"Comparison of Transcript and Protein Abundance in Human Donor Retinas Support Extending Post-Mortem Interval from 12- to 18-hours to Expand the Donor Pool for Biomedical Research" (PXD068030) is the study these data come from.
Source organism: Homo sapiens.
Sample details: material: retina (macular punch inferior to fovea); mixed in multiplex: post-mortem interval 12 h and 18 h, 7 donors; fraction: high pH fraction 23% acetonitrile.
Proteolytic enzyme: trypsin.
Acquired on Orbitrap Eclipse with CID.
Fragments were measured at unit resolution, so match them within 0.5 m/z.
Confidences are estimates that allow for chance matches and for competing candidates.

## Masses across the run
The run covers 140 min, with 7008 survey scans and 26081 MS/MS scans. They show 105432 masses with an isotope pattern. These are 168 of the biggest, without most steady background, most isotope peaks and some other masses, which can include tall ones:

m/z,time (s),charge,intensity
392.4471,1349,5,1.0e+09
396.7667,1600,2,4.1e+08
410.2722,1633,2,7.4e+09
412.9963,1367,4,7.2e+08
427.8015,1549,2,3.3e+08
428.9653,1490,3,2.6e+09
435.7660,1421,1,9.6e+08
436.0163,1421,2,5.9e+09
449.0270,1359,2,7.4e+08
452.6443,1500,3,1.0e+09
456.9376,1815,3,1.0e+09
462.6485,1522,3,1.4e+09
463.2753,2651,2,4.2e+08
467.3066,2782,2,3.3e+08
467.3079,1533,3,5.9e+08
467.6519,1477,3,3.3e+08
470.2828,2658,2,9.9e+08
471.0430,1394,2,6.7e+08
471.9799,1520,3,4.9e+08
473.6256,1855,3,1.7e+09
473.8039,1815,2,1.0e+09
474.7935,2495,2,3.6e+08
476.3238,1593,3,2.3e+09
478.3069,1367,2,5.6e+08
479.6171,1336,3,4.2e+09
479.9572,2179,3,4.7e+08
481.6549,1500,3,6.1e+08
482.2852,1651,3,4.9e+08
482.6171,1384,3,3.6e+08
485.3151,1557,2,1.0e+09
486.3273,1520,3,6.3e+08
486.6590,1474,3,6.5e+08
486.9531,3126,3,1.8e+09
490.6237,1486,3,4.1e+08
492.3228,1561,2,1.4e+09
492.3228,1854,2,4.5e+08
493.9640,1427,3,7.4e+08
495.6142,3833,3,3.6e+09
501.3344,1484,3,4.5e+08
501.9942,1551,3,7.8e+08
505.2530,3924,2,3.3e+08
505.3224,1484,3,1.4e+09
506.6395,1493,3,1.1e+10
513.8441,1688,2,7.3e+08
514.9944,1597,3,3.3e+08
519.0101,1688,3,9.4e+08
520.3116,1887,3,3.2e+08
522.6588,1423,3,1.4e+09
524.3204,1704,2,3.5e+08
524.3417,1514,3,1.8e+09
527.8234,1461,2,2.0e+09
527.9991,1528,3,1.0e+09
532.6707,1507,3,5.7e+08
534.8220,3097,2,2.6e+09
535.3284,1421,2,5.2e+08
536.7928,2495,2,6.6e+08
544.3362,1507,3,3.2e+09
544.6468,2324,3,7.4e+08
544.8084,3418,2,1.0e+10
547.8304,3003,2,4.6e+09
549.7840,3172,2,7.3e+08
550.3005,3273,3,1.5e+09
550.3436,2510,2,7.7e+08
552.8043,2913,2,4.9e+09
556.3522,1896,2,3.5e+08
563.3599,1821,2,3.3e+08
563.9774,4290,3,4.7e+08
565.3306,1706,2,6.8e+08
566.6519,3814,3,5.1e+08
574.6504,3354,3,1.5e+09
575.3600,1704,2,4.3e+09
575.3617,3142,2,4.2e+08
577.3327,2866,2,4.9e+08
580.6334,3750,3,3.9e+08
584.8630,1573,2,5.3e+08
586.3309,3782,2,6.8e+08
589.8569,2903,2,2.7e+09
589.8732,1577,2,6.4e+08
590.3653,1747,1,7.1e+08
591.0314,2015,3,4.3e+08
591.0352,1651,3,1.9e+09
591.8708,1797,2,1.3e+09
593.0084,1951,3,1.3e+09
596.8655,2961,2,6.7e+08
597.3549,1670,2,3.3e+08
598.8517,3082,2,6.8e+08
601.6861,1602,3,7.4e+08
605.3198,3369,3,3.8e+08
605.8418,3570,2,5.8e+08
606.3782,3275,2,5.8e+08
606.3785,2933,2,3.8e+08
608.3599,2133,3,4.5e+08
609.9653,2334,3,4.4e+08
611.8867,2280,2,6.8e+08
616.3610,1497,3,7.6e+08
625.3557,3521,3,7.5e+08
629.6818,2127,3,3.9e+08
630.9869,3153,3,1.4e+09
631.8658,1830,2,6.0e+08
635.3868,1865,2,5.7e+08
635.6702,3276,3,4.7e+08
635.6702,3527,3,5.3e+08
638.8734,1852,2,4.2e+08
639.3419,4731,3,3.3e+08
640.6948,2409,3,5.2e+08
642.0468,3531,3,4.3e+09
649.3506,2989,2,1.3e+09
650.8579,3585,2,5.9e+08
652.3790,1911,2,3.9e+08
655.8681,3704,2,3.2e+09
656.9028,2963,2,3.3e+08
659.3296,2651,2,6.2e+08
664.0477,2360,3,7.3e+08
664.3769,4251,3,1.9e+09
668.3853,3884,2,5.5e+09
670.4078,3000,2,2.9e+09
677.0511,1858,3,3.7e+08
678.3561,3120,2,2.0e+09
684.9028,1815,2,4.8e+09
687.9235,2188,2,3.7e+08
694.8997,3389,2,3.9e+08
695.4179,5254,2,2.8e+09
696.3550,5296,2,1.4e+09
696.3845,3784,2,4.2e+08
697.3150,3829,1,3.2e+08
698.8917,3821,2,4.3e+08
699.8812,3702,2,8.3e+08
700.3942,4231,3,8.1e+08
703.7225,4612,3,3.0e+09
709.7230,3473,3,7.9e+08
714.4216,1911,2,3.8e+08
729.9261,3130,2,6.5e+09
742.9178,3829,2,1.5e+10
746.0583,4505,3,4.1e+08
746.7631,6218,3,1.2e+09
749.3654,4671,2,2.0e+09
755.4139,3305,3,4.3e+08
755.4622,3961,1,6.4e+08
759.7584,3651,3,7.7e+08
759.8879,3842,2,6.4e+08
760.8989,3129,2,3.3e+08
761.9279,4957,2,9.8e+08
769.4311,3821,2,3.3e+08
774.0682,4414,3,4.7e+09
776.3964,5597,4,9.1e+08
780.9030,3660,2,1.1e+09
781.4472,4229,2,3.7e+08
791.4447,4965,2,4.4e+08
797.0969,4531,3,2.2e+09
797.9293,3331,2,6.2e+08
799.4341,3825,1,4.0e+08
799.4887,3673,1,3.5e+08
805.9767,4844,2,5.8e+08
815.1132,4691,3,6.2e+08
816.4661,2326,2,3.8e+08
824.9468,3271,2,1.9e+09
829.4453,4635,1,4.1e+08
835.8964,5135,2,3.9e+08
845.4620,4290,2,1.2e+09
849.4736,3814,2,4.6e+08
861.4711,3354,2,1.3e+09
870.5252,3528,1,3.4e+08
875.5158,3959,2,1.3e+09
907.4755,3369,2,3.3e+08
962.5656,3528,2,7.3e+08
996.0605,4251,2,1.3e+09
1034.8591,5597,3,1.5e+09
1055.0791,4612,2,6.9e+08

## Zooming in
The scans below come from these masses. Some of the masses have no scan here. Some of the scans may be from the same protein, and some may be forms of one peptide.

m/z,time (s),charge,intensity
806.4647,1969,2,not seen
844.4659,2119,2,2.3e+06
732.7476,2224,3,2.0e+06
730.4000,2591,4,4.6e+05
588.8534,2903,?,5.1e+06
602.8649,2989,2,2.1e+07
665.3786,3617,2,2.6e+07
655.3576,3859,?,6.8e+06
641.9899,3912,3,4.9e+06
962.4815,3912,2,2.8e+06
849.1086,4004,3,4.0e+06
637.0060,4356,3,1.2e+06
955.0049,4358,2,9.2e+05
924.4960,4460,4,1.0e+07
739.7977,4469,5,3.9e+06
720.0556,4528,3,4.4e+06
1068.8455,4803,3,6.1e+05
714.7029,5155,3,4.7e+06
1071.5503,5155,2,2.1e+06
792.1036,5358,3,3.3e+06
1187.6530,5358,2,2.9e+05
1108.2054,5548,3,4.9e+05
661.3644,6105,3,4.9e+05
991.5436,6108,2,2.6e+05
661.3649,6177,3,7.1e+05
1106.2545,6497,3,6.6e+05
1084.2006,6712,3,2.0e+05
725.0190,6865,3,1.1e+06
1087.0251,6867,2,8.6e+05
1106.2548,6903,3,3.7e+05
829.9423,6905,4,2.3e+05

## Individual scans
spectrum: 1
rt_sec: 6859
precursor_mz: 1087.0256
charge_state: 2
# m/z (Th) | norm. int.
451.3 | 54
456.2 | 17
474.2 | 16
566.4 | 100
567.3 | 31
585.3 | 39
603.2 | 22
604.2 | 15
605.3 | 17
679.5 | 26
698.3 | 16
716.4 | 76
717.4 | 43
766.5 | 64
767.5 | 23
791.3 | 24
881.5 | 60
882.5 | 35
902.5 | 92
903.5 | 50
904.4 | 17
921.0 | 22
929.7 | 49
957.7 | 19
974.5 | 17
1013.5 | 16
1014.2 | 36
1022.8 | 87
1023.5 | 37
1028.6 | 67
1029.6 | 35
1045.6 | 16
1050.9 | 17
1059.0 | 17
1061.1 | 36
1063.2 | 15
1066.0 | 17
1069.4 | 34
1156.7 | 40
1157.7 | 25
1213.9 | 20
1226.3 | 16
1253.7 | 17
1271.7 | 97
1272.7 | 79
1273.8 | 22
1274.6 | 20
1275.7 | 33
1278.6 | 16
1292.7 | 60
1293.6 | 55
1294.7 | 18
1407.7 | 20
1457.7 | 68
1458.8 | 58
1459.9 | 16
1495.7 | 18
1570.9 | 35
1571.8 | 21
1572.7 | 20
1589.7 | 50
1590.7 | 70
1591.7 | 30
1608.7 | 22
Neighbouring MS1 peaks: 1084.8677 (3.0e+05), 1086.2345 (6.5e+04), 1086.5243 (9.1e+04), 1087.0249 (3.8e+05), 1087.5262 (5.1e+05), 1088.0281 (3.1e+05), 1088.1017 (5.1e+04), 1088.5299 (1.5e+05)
Peptide: (ac)-SWGTELWDQFDSLDK(tmtpro)
Match probability: 99%
Fragment ions: 451.3 is y1 | 566.4 is y2 | 679.5 is y3 | 766.5 is y4 | 881.5 is y5 | 1028.6 is y6 | 1156.7 is y7 | 1271.7 is y8 | 1457.7 is y9 | 1570.9 is y10 | 929.7 is y13^2 | 1022.8 is y14^2 | 474.2 is b4 | 603.2 is b5 | 716.4 is b6 | 902.5 is b7 | 1292.7 is b10 | 1407.7 is b11 | 1253.7 is y8-H2O | 1013.5 is y14-H2O^2 | 456.2 is b4-H2O | 585.3 is b5-H2O | 698.3 is b6-H2O | 1590.7 is b13-NH3 | 567.3 is y2 isotope | 717.4 is b6 isotope | 767.5 is y4 isotope | 882.5 is y5 isotope | 903.5 is b7 isotope | 1029.6 is y6 isotope | 1157.7 is y7 isotope | 1272.7 is y8 isotope | 1293.6 is b10 isotope | 1458.8 is y9 isotope | 1571.8 is y10 isotope | 1591.7 is b13-NH3 isotope

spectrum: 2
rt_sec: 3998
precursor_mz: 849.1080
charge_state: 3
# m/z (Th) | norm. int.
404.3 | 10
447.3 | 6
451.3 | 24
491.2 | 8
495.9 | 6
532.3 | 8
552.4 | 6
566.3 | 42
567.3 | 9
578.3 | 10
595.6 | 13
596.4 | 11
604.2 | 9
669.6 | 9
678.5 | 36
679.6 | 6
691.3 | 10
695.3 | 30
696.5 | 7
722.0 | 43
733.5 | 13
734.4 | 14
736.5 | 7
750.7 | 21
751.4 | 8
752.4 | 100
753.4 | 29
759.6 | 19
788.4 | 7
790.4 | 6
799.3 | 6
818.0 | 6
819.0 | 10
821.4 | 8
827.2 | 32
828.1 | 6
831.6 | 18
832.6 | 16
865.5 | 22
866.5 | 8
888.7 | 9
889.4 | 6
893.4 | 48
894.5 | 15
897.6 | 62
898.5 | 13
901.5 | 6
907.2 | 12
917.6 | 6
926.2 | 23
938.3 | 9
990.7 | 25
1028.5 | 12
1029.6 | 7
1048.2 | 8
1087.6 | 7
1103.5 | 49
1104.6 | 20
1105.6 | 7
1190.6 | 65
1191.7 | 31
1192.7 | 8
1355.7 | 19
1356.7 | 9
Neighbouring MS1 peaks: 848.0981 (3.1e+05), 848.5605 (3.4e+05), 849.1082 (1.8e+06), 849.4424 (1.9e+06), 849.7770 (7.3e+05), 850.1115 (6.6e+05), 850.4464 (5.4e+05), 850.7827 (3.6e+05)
Peptide: (tmtpro)-VQSNC(cam)PLSPTEYLGEDK(tmtpro)
Match probability: 99%
Fragment ions: 451.3 is y1 | 566.3 is y2 | 695.3 is y3 | 752.4 is y4 | 865.5 is y5 | 1028.5 is y6 | 1355.7 is y9 | 678.5 is y9^2 | 722.0 is y10^2 | 827.2 is y12^2 | 907.2 is y13^2 | 404.3 is b1 | 532.3 is b2 | 733.5 is b4 | 893.4 is b5 | 1103.5 is b7 | 1190.6 is b8 | 595.6 is b8^2 | 759.6 is b11^2 | 897.6 is b13^2 | 926.2 is b14^2 | 990.7 is b15^2 | 1048.2 is b16^2 | 734.4 is y4-H2O | 669.6 is y9-H2O^2 | 818.0 is y12-H2O^2 | 888.7 is b13-H2O^2 | 567.3 is y2 isotope | 696.5 is y3 isotope | 753.4 is y4 isotope | 866.5 is y5 isotope | 894.5 is b5 isotope | 1029.6 is y6 isotope | 1104.6 is b7 isotope | 1191.7 is b8 isotope | 1356.7 is y9 isotope

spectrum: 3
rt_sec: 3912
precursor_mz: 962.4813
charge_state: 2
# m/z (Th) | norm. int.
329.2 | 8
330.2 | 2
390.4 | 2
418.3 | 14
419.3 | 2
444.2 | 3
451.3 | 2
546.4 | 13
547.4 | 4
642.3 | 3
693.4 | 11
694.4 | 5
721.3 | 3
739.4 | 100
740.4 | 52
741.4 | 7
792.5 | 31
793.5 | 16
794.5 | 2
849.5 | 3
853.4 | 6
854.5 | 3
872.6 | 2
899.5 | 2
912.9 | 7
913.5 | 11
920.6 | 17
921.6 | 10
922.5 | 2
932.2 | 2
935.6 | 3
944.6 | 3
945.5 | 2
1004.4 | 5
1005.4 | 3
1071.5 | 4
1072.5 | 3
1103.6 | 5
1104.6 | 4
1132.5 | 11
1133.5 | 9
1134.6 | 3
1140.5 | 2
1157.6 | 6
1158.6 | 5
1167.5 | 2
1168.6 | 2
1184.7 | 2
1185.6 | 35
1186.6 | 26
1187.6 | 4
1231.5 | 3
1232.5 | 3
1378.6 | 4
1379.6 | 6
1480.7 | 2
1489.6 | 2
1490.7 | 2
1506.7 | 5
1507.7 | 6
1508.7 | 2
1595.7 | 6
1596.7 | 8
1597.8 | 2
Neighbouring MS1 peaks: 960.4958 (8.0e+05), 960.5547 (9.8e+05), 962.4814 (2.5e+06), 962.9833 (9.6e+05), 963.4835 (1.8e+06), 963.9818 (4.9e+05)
Peptide: (tmtpro)-IQFVGAC(triox)NPPTDPGR
Match probability: 90%
Fragment ions: 329.2 is y3 | 444.2 is y4 | 642.3 is y6 | 739.4 is y7 | 853.4 is y8 | 1004.4 is y9 | 1132.5 is y11 | 1231.5 is y12 | 1378.6 is y13 | 1506.7 is y14 | 418.3 is b1 | 546.4 is b2 | 693.4 is b3 | 792.5 is b4 | 849.5 is b5 | 920.6 is b6 | 1071.5 is b7 | 1185.6 is b8 | 1379.6 is b10 | 1480.7 is b11 | 1595.7 is b12 | 721.3 is y7-H2O | 1489.6 is y14-NH3 | 1167.5 is b8-H2O | 390.4 is a1 | 1157.6 is a8 | 419.3 is b1 isotope | 547.4 is b2 isotope | 694.4 is b3 isotope | 740.4 is y7 isotope | 793.5 is b4 isotope | 854.5 is y8 isotope | 921.6 is b6 isotope | 1005.4 is y9 isotope | 1072.5 is b7 isotope | 1133.5 is y11 isotope | 1186.6 is b8 isotope | 1232.5 is y12 isotope | 1507.7 is y14 isotope

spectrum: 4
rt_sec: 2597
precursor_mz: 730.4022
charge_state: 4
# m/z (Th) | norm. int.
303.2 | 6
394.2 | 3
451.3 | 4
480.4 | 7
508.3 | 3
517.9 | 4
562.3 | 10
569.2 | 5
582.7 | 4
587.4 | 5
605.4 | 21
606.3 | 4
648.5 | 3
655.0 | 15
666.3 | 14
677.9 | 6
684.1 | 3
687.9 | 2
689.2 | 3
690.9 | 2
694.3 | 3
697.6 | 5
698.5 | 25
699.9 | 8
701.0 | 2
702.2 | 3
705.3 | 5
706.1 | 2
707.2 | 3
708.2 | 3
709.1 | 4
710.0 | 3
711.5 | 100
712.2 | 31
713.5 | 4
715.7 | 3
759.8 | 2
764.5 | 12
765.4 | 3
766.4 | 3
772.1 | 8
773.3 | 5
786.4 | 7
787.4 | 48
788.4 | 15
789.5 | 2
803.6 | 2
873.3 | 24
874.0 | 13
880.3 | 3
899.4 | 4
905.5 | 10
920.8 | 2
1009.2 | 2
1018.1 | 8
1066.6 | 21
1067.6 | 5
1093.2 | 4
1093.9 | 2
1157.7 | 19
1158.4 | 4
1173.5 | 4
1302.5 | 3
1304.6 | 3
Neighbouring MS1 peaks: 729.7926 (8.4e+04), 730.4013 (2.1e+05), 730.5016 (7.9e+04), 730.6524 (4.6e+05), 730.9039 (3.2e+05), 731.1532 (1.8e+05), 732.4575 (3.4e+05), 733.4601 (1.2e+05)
Peptide: (tmtpro)-EQPQPPC(cam)TAK(tmtpro)PDQVEPGK(tmtpro)
Match probability: 99%
Fragment ions: 451.3 is y1 | 508.3 is y2 | 605.4 is y3 | 1173.5 is y8 | 803.6 is y9^2 | 1018.1 is y13^2 | 1066.6 is y14^2 | 711.5 is y14^3 | 562.3 is b2 | 787.4 is b4 | 873.3 is b10^2 | 1093.2 is b14^2 | 1157.7 is b15^2 | 606.3 is y3 isotope | 788.4 is b4 isotope

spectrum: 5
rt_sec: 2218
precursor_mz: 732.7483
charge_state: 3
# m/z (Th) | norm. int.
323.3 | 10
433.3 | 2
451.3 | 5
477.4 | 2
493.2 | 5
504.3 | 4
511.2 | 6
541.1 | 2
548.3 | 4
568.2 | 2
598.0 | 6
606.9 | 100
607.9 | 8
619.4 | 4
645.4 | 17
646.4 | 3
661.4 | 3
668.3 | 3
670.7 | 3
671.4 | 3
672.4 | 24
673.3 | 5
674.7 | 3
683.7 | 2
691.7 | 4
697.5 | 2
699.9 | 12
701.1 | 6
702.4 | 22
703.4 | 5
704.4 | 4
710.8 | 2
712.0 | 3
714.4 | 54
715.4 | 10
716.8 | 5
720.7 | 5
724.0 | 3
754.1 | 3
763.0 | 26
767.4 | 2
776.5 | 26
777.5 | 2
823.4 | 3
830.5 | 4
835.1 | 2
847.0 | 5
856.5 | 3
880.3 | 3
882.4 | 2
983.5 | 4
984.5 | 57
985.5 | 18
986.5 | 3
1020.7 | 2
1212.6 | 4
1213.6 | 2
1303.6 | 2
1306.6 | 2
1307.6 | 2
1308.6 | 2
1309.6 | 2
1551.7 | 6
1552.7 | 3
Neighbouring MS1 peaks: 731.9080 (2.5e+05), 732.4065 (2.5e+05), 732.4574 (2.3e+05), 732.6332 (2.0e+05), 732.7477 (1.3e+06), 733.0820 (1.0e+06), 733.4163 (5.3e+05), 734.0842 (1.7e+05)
Peptide: (tmtpro)-QAPAPSQPPTSQGPPK(tmtpro)
Match probability: 99%
Fragment ions: 451.3 is y1 | 548.3 is y2 | 645.4 is y3 | 323.3 is y3^2 | 702.4 is y4 | 830.5 is y5 | 1212.6 is y9 | 606.9 is y9^2 | 714.4 is y11^2 | 763.0 is y12^2 | 847.0 is y14^2 | 882.4 is y15^2 | 504.3 is b2 | 672.4 is b4 | 856.5 is b6 | 984.5 is b7 | 1551.7 is b13 | 776.5 is b13^2 | 646.4 is y3 isotope | 673.3 is b4 isotope | 703.4 is y4 isotope | 985.5 is b7 isotope | 1213.6 is y9 isotope | 1552.7 is b13 isotope

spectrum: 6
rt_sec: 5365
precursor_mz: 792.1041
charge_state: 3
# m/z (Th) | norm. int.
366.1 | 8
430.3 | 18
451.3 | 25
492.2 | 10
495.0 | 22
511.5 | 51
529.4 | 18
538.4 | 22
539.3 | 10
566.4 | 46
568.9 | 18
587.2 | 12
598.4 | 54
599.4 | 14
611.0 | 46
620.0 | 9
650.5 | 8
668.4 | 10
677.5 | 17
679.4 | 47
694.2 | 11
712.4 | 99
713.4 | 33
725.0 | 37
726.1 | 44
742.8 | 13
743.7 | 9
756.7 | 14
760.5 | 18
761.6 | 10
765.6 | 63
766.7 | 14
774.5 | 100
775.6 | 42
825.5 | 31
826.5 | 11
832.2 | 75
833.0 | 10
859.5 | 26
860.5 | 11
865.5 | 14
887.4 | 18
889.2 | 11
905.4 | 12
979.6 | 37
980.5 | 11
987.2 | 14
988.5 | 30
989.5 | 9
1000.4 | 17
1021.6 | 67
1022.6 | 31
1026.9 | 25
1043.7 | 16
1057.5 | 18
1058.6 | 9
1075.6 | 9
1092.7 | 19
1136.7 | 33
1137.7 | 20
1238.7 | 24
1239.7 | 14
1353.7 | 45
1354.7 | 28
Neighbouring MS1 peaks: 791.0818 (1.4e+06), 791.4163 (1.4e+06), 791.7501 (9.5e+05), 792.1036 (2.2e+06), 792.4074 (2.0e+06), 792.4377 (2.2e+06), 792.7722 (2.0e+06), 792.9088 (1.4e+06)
Peptide: (tmtpro)-LVQDVESYDPVLNPVLNR
Match probability: 99%
Fragment ions: 598.4 is y5 | 712.4 is y6 | 825.5 is y7 | 1021.6 is y9 | 511.5 is y9^2 | 1136.7 is y10 | 568.9 is y10^2 | 650.5 is y11^2 | 694.2 is y12^2 | 865.5 is y15^2 | 760.5 is b4 | 859.5 is b5 | 988.5 is b6 | 1075.6 is b7 | 1238.7 is b8 | 1353.7 is b9 | 677.5 is b9^2 | 726.1 is b10^2 | 832.2 is b12^2 | 889.2 is b13^2 | 987.2 is b15^2 | 1043.7 is b16^2 | 1057.5 is b7-H2O | 668.4 is b9-H2O^2 | 599.4 is y5 isotope | 713.4 is y6 isotope | 761.6 is b4 isotope | 826.5 is y7 isotope | 860.5 is b5 isotope | 989.5 is b6 isotope | 1022.6 is y9 isotope | 1137.7 is y10 isotope | 1239.7 is b8 isotope | 1354.7 is b9 isotope

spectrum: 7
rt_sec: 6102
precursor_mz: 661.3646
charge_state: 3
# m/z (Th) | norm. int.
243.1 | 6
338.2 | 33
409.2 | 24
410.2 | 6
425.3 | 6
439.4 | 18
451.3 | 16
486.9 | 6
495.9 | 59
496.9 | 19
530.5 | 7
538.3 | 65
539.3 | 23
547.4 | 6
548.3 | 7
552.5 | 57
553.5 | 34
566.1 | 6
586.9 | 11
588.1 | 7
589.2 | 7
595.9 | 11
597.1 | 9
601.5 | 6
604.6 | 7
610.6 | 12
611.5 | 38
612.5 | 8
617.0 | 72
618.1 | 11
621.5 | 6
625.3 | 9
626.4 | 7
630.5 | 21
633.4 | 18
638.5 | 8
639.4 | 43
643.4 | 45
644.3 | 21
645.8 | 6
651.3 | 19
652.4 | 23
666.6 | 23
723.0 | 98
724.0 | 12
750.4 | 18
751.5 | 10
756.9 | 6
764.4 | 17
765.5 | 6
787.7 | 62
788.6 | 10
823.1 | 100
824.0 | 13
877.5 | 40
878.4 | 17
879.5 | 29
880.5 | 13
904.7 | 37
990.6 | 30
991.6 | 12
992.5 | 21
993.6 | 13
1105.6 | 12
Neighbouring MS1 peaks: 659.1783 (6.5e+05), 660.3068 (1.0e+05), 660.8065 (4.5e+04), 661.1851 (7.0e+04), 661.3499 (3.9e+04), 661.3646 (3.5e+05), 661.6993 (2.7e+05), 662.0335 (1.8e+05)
Peptide: (tmtpro)-ETGN(deam)GIILEVLEAYR
Match probability: 90%
Fragment ions: 338.2 is y2 | 409.2 is y3 | 538.3 is y4 | 651.3 is y5 | 750.4 is y6 | 879.5 is y7 | 992.5 is y8 | 1105.6 is y9 | 638.5 is y11^2 | 764.4 is b5 | 877.5 is b6 | 439.4 is b6^2 | 990.6 is b7 | 495.9 is b7^2 | 552.5 is b8^2 | 617.0 is b9^2 | 666.6 is b10^2 | 723.0 is b11^2 | 787.7 is b12^2 | 823.1 is b13^2 | 904.7 is b14^2 | 633.4 is y5-H2O | 486.9 is b7-H2O^2 | 410.2 is y3 isotope | 539.3 is y4 isotope | 751.5 is y6 isotope | 765.5 is b5 isotope | 878.4 is b6 isotope | 880.5 is y7 isotope | 991.6 is b7 isotope | 993.6 is y8 isotope

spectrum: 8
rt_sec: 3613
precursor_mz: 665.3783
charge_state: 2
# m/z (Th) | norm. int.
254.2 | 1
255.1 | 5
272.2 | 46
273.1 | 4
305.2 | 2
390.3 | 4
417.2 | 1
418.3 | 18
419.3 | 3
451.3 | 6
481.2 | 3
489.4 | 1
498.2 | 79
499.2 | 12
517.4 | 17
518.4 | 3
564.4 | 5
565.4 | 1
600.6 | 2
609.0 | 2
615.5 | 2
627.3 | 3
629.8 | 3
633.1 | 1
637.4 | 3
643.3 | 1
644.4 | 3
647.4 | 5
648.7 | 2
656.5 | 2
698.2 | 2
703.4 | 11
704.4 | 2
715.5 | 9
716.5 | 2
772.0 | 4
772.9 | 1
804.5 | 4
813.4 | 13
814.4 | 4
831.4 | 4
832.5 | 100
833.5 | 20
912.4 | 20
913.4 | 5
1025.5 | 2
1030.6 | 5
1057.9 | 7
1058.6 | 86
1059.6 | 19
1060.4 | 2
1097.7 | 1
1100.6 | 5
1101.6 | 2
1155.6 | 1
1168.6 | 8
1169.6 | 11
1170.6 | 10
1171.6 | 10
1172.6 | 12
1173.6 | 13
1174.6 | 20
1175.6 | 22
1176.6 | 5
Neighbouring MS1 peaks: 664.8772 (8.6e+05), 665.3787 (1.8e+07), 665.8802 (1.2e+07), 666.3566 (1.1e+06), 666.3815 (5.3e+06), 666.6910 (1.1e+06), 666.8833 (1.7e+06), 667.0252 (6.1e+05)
Peptide: (tmtpro)-LVWEPEPR
Match probability: 99%
Fragment ions: 272.2 is y2 | 498.2 is y4 | 627.3 is y5 | 813.4 is y6 | 912.4 is y7 | 418.3 is b1 | 517.4 is b2 | 703.4 is b3 | 832.5 is b4 | 1058.6 is b6 | 255.1 is y2-NH3 | 481.2 is y4-NH3 | 305.2 is y5-H2O^2 | 390.3 is a1 | 489.4 is a2 | 804.5 is a4 | 1030.6 is a6 | 419.3 is b1 isotope | 499.2 is y4 isotope | 518.4 is b2 isotope | 704.4 is b3 isotope | 833.5 is b4 isotope | 913.4 is y7 isotope | 1059.6 is b6 isotope

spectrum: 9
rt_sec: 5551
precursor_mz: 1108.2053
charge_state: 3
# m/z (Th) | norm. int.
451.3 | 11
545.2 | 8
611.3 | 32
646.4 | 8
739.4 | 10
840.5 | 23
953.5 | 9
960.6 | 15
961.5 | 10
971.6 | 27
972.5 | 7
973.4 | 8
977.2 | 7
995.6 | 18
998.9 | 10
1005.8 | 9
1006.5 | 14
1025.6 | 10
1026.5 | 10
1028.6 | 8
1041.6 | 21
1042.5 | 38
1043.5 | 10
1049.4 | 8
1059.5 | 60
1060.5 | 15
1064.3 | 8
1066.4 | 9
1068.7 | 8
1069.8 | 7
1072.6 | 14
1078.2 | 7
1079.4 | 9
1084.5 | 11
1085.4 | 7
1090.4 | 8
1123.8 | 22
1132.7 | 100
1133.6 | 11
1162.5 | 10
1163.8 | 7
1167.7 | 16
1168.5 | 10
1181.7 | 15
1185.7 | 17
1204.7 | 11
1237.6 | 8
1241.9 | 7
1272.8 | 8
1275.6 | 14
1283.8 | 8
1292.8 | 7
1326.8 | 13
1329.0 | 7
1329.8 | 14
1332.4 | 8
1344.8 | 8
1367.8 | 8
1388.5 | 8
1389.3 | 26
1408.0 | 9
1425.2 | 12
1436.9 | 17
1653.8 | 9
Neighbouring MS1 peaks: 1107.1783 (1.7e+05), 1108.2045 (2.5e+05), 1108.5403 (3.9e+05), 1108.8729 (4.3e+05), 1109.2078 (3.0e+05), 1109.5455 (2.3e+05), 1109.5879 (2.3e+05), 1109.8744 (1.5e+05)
Peptide: M(ox)NTLLANGEVPGLFEGDEYATLMTQC(cam)K(tmtpro)
Match probability: 90%
Fragment ions: 451.3 is y1 | 611.3 is y2 | 739.4 is y3 | 840.5 is y4 | 971.6 is y5 | 1185.7 is y7 | 998.9 is y14^2 | 1132.7 is y17^2 | 1332.4 is y21^2 | 1367.8 is y22^2 | 960.6 is b9 | 1059.5 is b10 | 1326.8 is b13 | 1292.8 is b24^2 | 1436.9 is b26^2 | 953.5 is y5-H2O | 1123.8 is y17-H2O^2 | 1237.6 is y19-H2O^2 | 1041.6 is b10-H2O | 1042.5 is b10-NH3 | 1283.8 is b24-H2O^2 | 1084.5 is y16^2 or y6 | 1167.7 is y7-H2O or b22-H2O^2 | 961.5 is b9 isotope | 972.5 is y5 isotope | 1043.5 is b10-NH3 isotope | 1060.5 is b10 isotope

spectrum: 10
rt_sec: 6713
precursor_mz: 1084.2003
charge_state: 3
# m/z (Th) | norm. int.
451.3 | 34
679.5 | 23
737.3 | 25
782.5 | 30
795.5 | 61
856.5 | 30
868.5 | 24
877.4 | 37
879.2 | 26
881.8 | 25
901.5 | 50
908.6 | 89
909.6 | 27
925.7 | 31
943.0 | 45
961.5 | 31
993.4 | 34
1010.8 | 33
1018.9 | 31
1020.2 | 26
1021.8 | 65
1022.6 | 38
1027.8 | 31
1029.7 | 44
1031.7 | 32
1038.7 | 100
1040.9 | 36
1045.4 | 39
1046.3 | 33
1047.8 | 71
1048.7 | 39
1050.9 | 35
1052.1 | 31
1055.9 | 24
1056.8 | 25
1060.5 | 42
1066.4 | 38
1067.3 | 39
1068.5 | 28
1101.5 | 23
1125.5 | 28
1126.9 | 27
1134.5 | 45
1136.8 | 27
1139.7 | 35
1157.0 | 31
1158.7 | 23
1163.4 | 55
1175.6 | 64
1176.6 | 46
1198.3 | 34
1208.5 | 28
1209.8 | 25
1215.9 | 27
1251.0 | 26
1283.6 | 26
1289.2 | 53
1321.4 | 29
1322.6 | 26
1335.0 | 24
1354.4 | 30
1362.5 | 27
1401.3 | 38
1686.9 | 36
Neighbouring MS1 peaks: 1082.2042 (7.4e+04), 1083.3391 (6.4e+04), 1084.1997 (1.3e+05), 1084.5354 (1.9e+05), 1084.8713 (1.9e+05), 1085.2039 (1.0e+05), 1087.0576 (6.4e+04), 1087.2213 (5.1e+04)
Peptide: QWIVFDGDVDPEWVENLNSVLDDNK(tmtpro)
Match probability: 99%
Fragment ions: 451.3 is y1 | 795.5 is y4 | 908.6 is y5 | 1208.5 is y8 | 925.7 is y13^2 | 1038.7 is y15^2 | 1289.2 is y20^2 | 1362.5 is y21^2 | 961.5 is b8 | 1060.5 is b9 | 1175.6 is b10 | 1686.9 is b14 | 1136.8 is y17-H2O^2 | 909.6 is y5 isotope | 1176.6 is b10 isotope

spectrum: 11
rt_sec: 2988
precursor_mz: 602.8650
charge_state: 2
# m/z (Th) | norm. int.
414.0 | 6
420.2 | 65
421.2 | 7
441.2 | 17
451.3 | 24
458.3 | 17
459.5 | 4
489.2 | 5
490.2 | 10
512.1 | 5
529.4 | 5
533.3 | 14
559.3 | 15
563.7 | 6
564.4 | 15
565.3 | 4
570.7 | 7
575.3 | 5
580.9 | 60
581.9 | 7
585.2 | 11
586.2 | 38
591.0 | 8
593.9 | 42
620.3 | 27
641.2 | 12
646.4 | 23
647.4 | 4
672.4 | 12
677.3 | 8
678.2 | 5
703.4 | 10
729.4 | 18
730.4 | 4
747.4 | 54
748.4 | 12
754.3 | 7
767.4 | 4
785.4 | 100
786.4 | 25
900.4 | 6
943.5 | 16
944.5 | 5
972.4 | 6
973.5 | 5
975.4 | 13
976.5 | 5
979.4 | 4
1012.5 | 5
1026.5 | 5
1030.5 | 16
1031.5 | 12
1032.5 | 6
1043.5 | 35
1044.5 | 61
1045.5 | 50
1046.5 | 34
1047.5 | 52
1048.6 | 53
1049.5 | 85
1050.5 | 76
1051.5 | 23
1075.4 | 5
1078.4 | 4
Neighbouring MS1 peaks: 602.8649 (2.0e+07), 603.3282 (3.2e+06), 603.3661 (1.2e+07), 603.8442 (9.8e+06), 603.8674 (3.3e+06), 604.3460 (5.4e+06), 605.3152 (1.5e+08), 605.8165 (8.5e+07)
Peptide: (tmtpro)-DLLTPVSR
Match probability: 99%
Fragment ions: 458.3 is y4 | 559.3 is y5 | 672.4 is y6 | 785.4 is y7 | 420.2 is b1 | 533.3 is b2 | 646.4 is b3 | 747.4 is b4 | 943.5 is b6 | 1030.5 is b7 | 441.2 is y4-NH3 | 767.4 is y7-H2O | 729.4 is b4-H2O | 1012.5 is b7-H2O | 593.9 is p-H2O^2 | 421.2 is b1 isotope | 647.4 is b3 isotope | 730.4 is b4-H2O isotope | 748.4 is b4 isotope | 786.4 is y7 isotope | 944.5 is b6 isotope | 1031.5 is b7 isotope

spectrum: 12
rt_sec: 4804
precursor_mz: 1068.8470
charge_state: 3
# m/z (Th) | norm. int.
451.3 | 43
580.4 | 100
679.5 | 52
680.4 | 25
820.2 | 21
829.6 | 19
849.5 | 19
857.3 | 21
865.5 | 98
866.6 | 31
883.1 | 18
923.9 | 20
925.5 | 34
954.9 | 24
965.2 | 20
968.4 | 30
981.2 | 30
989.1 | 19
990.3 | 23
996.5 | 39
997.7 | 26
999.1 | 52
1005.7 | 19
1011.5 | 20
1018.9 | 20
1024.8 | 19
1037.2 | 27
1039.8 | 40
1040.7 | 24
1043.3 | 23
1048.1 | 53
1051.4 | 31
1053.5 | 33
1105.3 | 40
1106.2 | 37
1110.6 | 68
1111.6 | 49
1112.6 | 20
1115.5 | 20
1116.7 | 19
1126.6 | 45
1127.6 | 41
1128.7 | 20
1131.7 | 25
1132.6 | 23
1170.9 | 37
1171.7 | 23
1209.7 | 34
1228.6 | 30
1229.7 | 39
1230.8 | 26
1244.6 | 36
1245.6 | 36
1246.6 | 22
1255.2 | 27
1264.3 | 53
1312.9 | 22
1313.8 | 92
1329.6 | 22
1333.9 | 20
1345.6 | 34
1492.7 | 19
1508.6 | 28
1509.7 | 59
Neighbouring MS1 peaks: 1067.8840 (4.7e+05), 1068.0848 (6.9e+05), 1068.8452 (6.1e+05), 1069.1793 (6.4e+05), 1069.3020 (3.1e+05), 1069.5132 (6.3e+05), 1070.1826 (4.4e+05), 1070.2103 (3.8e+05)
Peptide: (tmtpro)-VC(cam)QEM(ox)YLTYGDGEEVGGMWVEK(tmtpro)
Match probability: 98%
Fragment ions: 451.3 is y1 | 580.4 is y2 | 679.5 is y3 | 865.5 is y4 | 996.5 is y5 | 1053.5 is y6 | 1110.6 is y7 | 1209.7 is y8 | 820.2 is y12^2 | 981.2 is y15^2 | 968.4 is b5 | 1244.6 is b7 | 1345.6 is b8 | 1508.6 is b9 | 1048.1 is b15^2 | 1105.3 is b17^2 | 1170.9 is b18^2 | 680.4 is y3 isotope | 866.6 is y4 isotope | 997.7 is y5 isotope | 1111.6 is y7 isotope

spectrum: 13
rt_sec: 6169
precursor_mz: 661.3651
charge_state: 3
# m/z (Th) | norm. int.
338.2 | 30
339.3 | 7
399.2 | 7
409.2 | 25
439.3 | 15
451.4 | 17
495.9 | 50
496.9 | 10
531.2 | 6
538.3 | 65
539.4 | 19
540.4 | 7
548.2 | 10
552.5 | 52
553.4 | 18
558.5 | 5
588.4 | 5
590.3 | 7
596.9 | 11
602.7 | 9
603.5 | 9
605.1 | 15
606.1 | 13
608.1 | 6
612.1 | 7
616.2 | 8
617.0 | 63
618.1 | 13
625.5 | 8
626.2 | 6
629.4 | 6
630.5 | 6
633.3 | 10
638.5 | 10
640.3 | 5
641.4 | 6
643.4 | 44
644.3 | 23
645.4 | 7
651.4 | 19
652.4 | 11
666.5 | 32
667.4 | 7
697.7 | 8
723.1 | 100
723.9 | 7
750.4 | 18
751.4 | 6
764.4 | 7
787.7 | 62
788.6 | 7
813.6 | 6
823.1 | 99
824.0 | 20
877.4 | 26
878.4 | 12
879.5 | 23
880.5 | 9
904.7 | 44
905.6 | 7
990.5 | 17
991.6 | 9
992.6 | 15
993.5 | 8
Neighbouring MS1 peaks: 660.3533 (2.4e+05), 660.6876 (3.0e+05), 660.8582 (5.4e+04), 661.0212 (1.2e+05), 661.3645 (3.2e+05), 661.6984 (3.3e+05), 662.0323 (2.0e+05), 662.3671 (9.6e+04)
The same precursor as scan 7. Shared peaks include that scan's y2, y3, y4, y5, y6, y7, y8 and y11^2.
Peptide: (tmtpro)-ETGN(deam)GIILEVLEAYR
Match probability: 90%
Fragment ions: 338.2 is y2 | 409.2 is y3 | 538.3 is y4 | 651.4 is y5 | 750.4 is y6 | 879.5 is y7 | 992.6 is y8 | 638.5 is y11^2 | 764.4 is b5 | 877.4 is b6 | 990.5 is b7 | 495.9 is b7^2 | 552.5 is b8^2 | 617.0 is b9^2 | 666.5 is b10^2 | 723.1 is b11^2 | 787.7 is b12^2 | 823.1 is b13^2 | 904.7 is b14^2 | 633.3 is y5-H2O | 629.4 is y11-H2O^2 | 539.4 is y4 isotope | 652.4 is y5 isotope | 751.4 is y6 isotope | 878.4 is b6 isotope | 880.5 is y7 isotope | 991.6 is b7 isotope | 993.5 is y8 isotope

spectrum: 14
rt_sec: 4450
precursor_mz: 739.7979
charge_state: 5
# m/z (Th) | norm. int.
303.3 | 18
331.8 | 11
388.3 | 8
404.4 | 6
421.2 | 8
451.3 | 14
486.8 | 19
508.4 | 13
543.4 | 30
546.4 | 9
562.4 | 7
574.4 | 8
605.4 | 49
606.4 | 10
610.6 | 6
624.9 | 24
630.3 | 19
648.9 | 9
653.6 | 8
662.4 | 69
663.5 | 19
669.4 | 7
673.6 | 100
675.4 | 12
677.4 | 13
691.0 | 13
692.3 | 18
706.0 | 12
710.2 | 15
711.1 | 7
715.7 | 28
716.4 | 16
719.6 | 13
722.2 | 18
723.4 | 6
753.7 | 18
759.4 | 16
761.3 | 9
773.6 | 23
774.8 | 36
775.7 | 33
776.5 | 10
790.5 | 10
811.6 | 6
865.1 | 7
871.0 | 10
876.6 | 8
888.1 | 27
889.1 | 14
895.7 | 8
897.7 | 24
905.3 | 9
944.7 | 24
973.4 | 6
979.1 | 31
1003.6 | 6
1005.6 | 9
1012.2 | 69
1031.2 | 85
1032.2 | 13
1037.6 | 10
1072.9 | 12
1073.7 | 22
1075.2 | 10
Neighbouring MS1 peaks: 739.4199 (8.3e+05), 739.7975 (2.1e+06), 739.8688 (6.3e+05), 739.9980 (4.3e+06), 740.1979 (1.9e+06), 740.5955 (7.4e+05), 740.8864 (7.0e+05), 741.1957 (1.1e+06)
Peptide: (tmtpro)-HIDC(cam)AAIYGNEPEIGEALK(tmtpro)EDVGPGK(tmtpro)
Match probability: 99%
Fragment ions: 451.3 is y1 | 508.4 is y2 | 605.4 is y3 | 303.3 is y3^2 | 662.4 is y4 | 331.8 is y4^2 | 761.3 is y5 | 876.6 is y6 | 1005.6 is y7 | 719.6 is y8^2 | 811.6 is y10^2 | 871.0 is y19^3 | 486.8 is b6^2 | 543.4 is b7^2 | 624.9 is b8^2 | 653.6 is b9^2 | 774.8 is b11^2 | 888.1 is b13^2 | 944.7 is b14^2 | 1037.6 is b16^2 | 1072.9 is b17^2 | 897.7 is b19^3 | 979.1 is b21^3 | 1012.2 is b22^3 | 1031.2 is b23^3 | 606.4 is y3 isotope | 663.5 is y4 isotope

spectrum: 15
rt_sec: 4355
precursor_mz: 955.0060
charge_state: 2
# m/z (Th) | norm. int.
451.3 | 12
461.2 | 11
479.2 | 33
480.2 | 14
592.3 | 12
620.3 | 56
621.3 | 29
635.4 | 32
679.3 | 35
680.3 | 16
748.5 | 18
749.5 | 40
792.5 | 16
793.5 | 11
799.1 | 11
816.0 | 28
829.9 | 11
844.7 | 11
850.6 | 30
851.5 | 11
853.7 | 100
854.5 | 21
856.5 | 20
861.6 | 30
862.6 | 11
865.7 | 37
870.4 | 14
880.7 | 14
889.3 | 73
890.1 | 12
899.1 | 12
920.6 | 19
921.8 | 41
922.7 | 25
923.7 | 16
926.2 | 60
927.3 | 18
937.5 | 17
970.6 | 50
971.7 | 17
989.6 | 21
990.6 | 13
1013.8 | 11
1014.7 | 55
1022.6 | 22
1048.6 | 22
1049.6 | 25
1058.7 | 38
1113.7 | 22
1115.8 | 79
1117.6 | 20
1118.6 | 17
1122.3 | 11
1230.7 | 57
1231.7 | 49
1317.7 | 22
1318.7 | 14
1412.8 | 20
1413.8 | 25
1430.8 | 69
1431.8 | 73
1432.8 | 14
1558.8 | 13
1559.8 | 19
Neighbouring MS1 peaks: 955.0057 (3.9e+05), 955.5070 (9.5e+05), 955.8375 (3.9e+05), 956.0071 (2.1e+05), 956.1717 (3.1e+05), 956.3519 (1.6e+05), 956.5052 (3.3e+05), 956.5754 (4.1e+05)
Peptide: (tmtpro)-QTDVLQQLSIQM(ox)AN
Match probability: 99%
Fragment ions: 479.2 is y4 | 592.3 is y5 | 679.3 is y6 | 792.5 is y7 | 920.6 is y8 | 1048.6 is y9 | 748.5 is b4 | 861.6 is b5 | 989.6 is b6 | 1117.6 is b7 | 1230.7 is b8 | 1317.7 is b9 | 1430.8 is b10 | 1558.8 is b11 | 461.2 is y4-H2O | 1412.8 is b10-H2O | 1413.8 is b10-NH3 | 480.2 is y4 isotope | 680.3 is y6 isotope | 862.6 is b5 isotope | 990.6 is b6 isotope | 1118.6 is b7 isotope | 1231.7 is b8 isotope | 1318.7 is b9 isotope | 1431.8 is b10 isotope

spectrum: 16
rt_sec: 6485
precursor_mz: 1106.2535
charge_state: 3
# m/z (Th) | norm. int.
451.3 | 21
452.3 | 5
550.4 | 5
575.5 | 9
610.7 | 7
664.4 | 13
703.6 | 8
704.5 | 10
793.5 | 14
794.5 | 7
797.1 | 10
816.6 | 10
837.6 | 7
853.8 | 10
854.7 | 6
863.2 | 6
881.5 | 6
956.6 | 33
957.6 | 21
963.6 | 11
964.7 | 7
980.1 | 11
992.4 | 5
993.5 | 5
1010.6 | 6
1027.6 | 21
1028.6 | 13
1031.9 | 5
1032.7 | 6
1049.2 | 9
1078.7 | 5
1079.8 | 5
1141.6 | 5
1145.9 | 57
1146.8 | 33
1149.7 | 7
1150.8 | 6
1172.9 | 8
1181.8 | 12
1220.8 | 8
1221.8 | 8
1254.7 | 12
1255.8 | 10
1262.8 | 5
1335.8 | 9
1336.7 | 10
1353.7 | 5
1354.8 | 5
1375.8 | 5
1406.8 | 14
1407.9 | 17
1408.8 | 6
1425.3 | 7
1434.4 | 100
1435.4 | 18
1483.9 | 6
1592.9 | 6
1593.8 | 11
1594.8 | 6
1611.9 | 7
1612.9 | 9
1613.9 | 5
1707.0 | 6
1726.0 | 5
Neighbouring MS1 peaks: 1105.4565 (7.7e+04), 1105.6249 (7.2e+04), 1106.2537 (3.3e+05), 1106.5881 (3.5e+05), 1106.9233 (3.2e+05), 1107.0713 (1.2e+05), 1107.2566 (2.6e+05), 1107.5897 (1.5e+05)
Peptide: (tmtpro)-VAEVLFDAADAN(deam)AIEEVNLAYENVK(tmtpro)
Match probability: 75%
Alternatives: (tmtpro)-VAEVLFDAADANAIEEVN(deam)LAYENVK(tmtpro) (confidence 5%)
The peaks do not settle the modification site.
Fragment ions (best match): 451.3 is y1 | 550.4 is y2 | 664.4 is y3 | 793.5 is y4 | 956.6 is y5 | 1027.6 is y6 | 1254.7 is y8 | 1353.7 is y9 | 1611.9 is y11 | 863.2 is y12^2 | 1049.2 is y16^2 | 816.6 is b5 | 963.6 is b6 | 1078.7 is b7 | 1149.7 is b8 | 575.5 is b8^2 | 1220.8 is b9 | 1335.8 is b10 | 1406.8 is b11 | 1592.9 is b13 | 797.1 is b13^2 | 1145.9 is b19^2 | 1262.8 is b21^2 | 1010.6 is y6-NH3 | 1336.7 is y9-NH3 | 1593.8 is y11-H2O | 1707.0 is y12-H2O | 452.3 is y1 isotope | 794.5 is y4 isotope | 957.6 is y5 isotope | 964.7 is b6 isotope | 1028.6 is y6 isotope | 1150.8 is b8 isotope | 1255.8 is y8 isotope | 1354.8 is y9 isotope

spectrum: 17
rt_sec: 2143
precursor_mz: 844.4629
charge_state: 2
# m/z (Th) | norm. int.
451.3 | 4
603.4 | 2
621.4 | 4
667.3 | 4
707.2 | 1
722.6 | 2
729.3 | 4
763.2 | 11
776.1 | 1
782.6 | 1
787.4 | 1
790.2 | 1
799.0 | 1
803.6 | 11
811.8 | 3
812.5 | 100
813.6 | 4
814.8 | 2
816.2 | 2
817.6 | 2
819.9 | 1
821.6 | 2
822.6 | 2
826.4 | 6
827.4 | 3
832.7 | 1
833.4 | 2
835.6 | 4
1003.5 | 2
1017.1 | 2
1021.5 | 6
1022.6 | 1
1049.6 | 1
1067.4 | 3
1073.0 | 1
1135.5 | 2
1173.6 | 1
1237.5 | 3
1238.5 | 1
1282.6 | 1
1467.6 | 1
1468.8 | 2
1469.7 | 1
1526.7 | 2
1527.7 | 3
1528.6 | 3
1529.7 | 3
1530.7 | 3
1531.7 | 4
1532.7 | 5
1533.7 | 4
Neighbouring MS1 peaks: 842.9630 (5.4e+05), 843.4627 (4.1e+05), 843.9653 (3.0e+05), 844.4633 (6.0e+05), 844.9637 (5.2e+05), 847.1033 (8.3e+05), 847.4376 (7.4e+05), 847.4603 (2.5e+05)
Peptide: (tmtpro)-TM(ox)NPSSEGLK(tmtpro)
Match probability: 80%
Fragment ions: 451.3 is y1 | 621.4 is y3 | 1021.5 is y7 | 667.3 is b3 | 1067.4 is b7 | 1237.5 is b9 | 835.6 is p-H2O^2 | 1022.6 is y7 isotope | 1238.5 is b9 isotope

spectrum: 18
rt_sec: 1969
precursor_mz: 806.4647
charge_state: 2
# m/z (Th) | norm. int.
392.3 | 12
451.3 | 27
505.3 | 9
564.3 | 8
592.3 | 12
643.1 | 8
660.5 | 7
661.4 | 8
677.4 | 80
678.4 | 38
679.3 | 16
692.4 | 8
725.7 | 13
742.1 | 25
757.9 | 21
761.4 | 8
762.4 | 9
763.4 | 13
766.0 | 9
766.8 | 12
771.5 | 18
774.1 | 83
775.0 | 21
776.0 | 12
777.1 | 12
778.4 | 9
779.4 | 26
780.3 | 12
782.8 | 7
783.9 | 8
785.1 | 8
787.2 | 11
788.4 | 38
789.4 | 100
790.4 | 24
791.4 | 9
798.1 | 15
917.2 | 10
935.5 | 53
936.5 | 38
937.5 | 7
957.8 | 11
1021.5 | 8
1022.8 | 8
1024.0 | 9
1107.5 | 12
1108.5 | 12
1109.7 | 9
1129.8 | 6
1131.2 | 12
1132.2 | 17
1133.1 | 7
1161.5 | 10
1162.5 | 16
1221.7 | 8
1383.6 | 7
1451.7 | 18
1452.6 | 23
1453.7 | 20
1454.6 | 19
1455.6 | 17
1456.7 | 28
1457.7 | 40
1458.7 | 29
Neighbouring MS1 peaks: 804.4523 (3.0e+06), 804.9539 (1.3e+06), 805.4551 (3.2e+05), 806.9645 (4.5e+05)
Peptide: (tmtpro)-SISSQQPEK(tmtpro)
Match probability: 99%
Fragment ions: 451.3 is y1 | 677.4 is y3 | 1107.5 is y7 | 392.3 is b1 | 505.3 is b2 | 592.3 is b3 | 935.5 is b6 | 1161.5 is b8 | 660.5 is y3-NH3 | 788.4 is y4-NH3 | 661.4 is b4-H2O | 789.4 is b5-H2O | 564.3 is a3 | 678.4 is y3 isotope | 936.5 is b6 isotope

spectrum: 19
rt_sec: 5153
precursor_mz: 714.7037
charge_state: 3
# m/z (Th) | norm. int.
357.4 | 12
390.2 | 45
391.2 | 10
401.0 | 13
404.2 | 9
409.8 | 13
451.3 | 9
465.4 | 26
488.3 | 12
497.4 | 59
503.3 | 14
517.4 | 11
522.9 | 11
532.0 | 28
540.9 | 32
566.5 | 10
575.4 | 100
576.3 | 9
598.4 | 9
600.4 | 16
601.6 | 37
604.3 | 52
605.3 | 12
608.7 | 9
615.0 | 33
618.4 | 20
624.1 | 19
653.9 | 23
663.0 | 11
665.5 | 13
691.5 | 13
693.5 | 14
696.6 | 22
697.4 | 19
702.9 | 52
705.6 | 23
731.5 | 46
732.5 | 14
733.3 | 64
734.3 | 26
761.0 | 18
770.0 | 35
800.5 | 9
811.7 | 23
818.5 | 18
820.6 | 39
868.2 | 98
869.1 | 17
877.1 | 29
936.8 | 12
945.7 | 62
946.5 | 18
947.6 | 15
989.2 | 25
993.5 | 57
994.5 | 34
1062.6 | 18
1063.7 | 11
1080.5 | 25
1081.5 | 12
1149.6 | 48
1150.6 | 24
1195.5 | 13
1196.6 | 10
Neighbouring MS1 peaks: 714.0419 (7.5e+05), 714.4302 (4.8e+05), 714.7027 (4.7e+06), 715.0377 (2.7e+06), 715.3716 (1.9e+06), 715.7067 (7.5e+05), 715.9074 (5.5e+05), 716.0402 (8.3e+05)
Peptide: (tmtpro)-VLTLSEDSPYETLHSF
Match probability: 99%
Fragment ions: 390.2 is y3 | 503.3 is y4 | 604.3 is y5 | 733.3 is y6 | 993.5 is y8 | 497.4 is y8^2 | 1080.5 is y9 | 540.9 is y9^2 | 1195.5 is y10 | 598.4 is y10^2 | 663.0 is y11^2 | 404.2 is b1 | 517.4 is b2 | 618.4 is b3 | 731.5 is b4 | 818.5 is b5 | 1062.6 is b7 | 1149.6 is b8 | 575.4 is b8^2 | 624.1 is b9^2 | 705.6 is b10^2 | 770.0 is b11^2 | 820.6 is b12^2 | 877.1 is b13^2 | 945.7 is b14^2 | 989.2 is b15^2 | 600.4 is b3-H2O | 800.5 is b5-H2O | 566.5 is b8-H2O^2 | 615.0 is b9-H2O^2 | 761.0 is b11-H2O^2 | 811.7 is b12-H2O^2 | 868.2 is b13-H2O^2 | 532.0 is y9-H2O^2 or b7^2 | 391.2 is y3 isotope | 605.3 is y5 isotope | 732.5 is b4 isotope | 734.3 is y6 isotope | 994.5 is y8 isotope | 1063.7 is b7 isotope | 1081.5 is y9 isotope | 1150.6 is b8 isotope | 1196.6 is y10 isotope

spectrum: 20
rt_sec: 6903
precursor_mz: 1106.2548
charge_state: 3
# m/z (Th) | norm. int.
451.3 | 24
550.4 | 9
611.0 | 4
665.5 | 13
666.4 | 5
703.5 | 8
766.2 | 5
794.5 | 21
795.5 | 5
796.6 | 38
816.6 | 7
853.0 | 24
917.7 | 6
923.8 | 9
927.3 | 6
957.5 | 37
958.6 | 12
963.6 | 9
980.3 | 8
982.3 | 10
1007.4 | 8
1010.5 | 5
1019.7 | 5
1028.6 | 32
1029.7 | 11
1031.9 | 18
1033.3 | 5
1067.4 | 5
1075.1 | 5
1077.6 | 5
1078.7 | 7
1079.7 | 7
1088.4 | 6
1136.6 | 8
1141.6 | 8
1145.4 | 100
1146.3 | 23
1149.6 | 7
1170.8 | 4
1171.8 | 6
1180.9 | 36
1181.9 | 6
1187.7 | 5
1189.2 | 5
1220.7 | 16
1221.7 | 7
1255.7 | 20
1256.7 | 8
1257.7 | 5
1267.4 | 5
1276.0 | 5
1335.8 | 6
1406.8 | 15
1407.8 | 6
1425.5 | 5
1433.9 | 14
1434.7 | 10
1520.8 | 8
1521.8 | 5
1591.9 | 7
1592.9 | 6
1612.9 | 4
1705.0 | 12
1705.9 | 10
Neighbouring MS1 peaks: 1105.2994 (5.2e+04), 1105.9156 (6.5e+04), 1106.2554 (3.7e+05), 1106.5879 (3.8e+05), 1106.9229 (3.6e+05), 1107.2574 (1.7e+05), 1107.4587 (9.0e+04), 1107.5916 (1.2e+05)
Peptide: (tmtpro)-VAEVLFDAADANAIEEVNLAYEN(deam)VK(tmtpro)
Match probability: 98%
Fragment ions: 451.3 is y1 | 550.4 is y2 | 665.5 is y3 | 794.5 is y4 | 957.5 is y5 | 1028.6 is y6 | 1141.6 is y7 | 1255.7 is y8 | 1612.9 is y11 | 703.5 is b4 | 816.6 is b5 | 963.6 is b6 | 1078.7 is b7 | 1149.6 is b8 | 1220.7 is b9 | 1335.8 is b10 | 1406.8 is b11 | 1520.8 is b12 | 1591.9 is b13 | 796.6 is b13^2 | 1705.0 is b14 | 853.0 is b14^2 | 917.7 is b15^2 | 982.3 is b16^2 | 1031.9 is b17^2 | 1145.4 is b19^2 | 1180.9 is b20^2 | 1433.9 is b24^2 | 1010.5 is y6-H2O | 1171.8 is b20-H2O^2 | 666.4 is y3 isotope | 795.5 is y4 isotope | 958.6 is y5 isotope | 1029.7 is y6 isotope | 1221.7 is b9 isotope | 1256.7 is y8 isotope | 1407.8 is b11 isotope | 1521.8 is b12 isotope | 1592.9 is b13 isotope | 1705.9 is b14 isotope

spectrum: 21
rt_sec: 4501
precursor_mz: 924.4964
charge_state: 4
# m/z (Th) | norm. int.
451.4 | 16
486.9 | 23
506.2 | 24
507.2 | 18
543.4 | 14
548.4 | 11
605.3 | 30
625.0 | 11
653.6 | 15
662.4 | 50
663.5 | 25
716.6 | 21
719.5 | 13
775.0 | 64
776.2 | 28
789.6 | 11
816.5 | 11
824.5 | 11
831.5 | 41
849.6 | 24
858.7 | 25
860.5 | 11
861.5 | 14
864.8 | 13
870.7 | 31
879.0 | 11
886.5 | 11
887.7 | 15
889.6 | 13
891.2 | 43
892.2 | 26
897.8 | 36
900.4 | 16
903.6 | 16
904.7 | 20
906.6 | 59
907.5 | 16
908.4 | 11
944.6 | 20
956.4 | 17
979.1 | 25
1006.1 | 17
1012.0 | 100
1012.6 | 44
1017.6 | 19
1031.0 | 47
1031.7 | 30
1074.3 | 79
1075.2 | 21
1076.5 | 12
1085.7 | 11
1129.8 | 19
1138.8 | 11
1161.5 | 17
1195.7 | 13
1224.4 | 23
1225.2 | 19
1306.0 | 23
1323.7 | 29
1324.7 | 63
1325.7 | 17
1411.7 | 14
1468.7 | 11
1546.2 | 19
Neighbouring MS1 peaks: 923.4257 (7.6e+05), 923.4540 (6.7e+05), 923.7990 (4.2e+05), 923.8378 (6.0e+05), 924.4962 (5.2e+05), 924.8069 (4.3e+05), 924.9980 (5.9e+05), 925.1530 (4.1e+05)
Same neutral mass as scan 14, at another charge. Shared peaks include that scan's b19^3, b21^3, b22^3, b23^3, y1, y3, y4 and y8^2.
Peptide: (tmtpro)-HIDC(cam)AAIYGNEPEIGEALK(tmtpro)EDVGPGK(tmtpro)
Match probability: 99%
Fragment ions: 451.4 is y1 | 605.3 is y3 | 662.4 is y4 | 719.5 is y8^2 | 904.7 is y12^2 | 1074.3 is y15^2 | 716.6 is y15^3 | 1138.8 is y16^2 | 1195.7 is y17^2 | 1224.4 is y18^2 | 1306.0 is y19^2 | 486.9 is b6^2 | 1085.7 is b7 | 543.4 is b7^2 | 625.0 is b8^2 | 653.6 is b9^2 | 775.0 is b11^2 | 944.6 is b14^2 | 897.8 is b19^3 | 979.1 is b21^3 | 1012.0 is b22^3 | 1546.2 is b23^2 | 1031.0 is b23^3 | 879.0 is b13-H2O^2 | 1129.8 is b18^2 or y16-H2O^2 | 663.5 is y4 isotope

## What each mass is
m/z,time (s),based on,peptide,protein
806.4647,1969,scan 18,(tmtpro)-SISSQQPEK(tmtpro),PCLO
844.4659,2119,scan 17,(tmtpro)-TM(ox)NPSSEGLK(tmtpro) (uncertain),"DYNC1H1, if the peptide is right"
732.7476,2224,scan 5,(tmtpro)-QAPAPSQPPTSQGPPK(tmtpro),PCLO
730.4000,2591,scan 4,(tmtpro)-EQPQPPC(cam)TAK(tmtpro)PDQVEPGK(tmtpro),PCLO
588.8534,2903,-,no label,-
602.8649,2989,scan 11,(tmtpro)-DLLTPVSR,FTO
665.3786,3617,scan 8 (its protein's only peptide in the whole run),(tmtpro)-LVWEPEPR,FSCN2 (rests on one peptide)
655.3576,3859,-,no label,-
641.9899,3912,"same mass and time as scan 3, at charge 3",(tmtpro)-IQFVGAC(triox)NPPTDPGR,DYNC1H1
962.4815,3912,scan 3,(tmtpro)-IQFVGAC(triox)NPPTDPGR,DYNC1H1
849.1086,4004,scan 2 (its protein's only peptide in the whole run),(tmtpro)-VQSNC(cam)PLSPTEYLGEDK(tmtpro),VWA5A (rests on one peptide)
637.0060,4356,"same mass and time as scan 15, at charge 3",(tmtpro)-QTDVLQQLSIQM(ox)AN,DYNC1H1
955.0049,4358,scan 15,(tmtpro)-QTDVLQQLSIQM(ox)AN,DYNC1H1
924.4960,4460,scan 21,(tmtpro)-HIDC(cam)AAIYGNEPEIGEALK(tmtpro)EDVGPGK(tmtpro),AKR1A1
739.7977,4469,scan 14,(tmtpro)-HIDC(cam)AAIYGNEPEIGEALK(tmtpro)EDVGPGK(tmtpro),AKR1A1
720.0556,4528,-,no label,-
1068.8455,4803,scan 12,(tmtpro)-VC(cam)QEM(ox)YLTYGDGEEVGGMWVEK(tmtpro),DYNC1H1
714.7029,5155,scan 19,(tmtpro)-VLTLSEDSPYETLHSF,DYNC1H1
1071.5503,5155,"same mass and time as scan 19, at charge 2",(tmtpro)-VLTLSEDSPYETLHSF,DYNC1H1
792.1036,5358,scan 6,(tmtpro)-LVQDVESYDPVLNPVLNR,DYNC1H1
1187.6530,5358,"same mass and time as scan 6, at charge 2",(tmtpro)-LVQDVESYDPVLNPVLNR,DYNC1H1
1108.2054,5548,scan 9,M(ox)NTLLANGEVPGLFEGDEYATLMTQC(cam)K(tmtpro),DYNC1H1
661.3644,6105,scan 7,(tmtpro)-ETGN(deam)GIILEVLEAYR,PCLO
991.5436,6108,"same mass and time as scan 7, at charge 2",(tmtpro)-ETGN(deam)GIILEVLEAYR,PCLO
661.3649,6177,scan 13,(tmtpro)-ETGN(deam)GIILEVLEAYR,PCLO
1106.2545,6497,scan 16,(tmtpro)-VAEVLFDAADAN(deam)AIEEVNLAYENVK(tmtpro) (uncertain),"DYNC1H1, if the peptide is right"
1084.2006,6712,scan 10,QWIVFDGDVDPEWVENLNSVLDDNK(tmtpro),DYNC1H1
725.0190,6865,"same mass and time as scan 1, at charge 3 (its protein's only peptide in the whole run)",(ac)-SWGTELWDQFDSLDK(tmtpro),FNBP1L (rests on one peptide)
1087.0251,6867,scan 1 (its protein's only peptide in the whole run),(ac)-SWGTELWDQFDSLDK(tmtpro),FNBP1L (rests on one peptide)
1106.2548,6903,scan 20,(tmtpro)-VAEVLFDAADANAIEEVNLAYEN(deam)VK(tmtpro),DYNC1H1
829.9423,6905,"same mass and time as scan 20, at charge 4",(tmtpro)-VAEVLFDAADANAIEEVNLAYEN(deam)VK(tmtpro),DYNC1H1

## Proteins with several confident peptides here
- Scans 3, 6, 9, 10, 12, 15, 19 and 20: 8 peptides of Cytoplasmic dynein 1 heavy chain 1 (DYNC1H1, Q14204). These scans cover residues 137-152, 507-531, 1850-1863, 2185-2206, 2299-2323, 2706-2720, 3008-3034 and 3634-3651 of its 4646 residues. Scans 16 and 17 may belong here too.
- Scans 4, 5, 7, 13 and 18: 4 peptides of Protein piccolo (PCLO, Q9Y6V0). These scans cover residues 238-246, 966-981, 1319-1336 and 2307-2321 of its 5142 residues.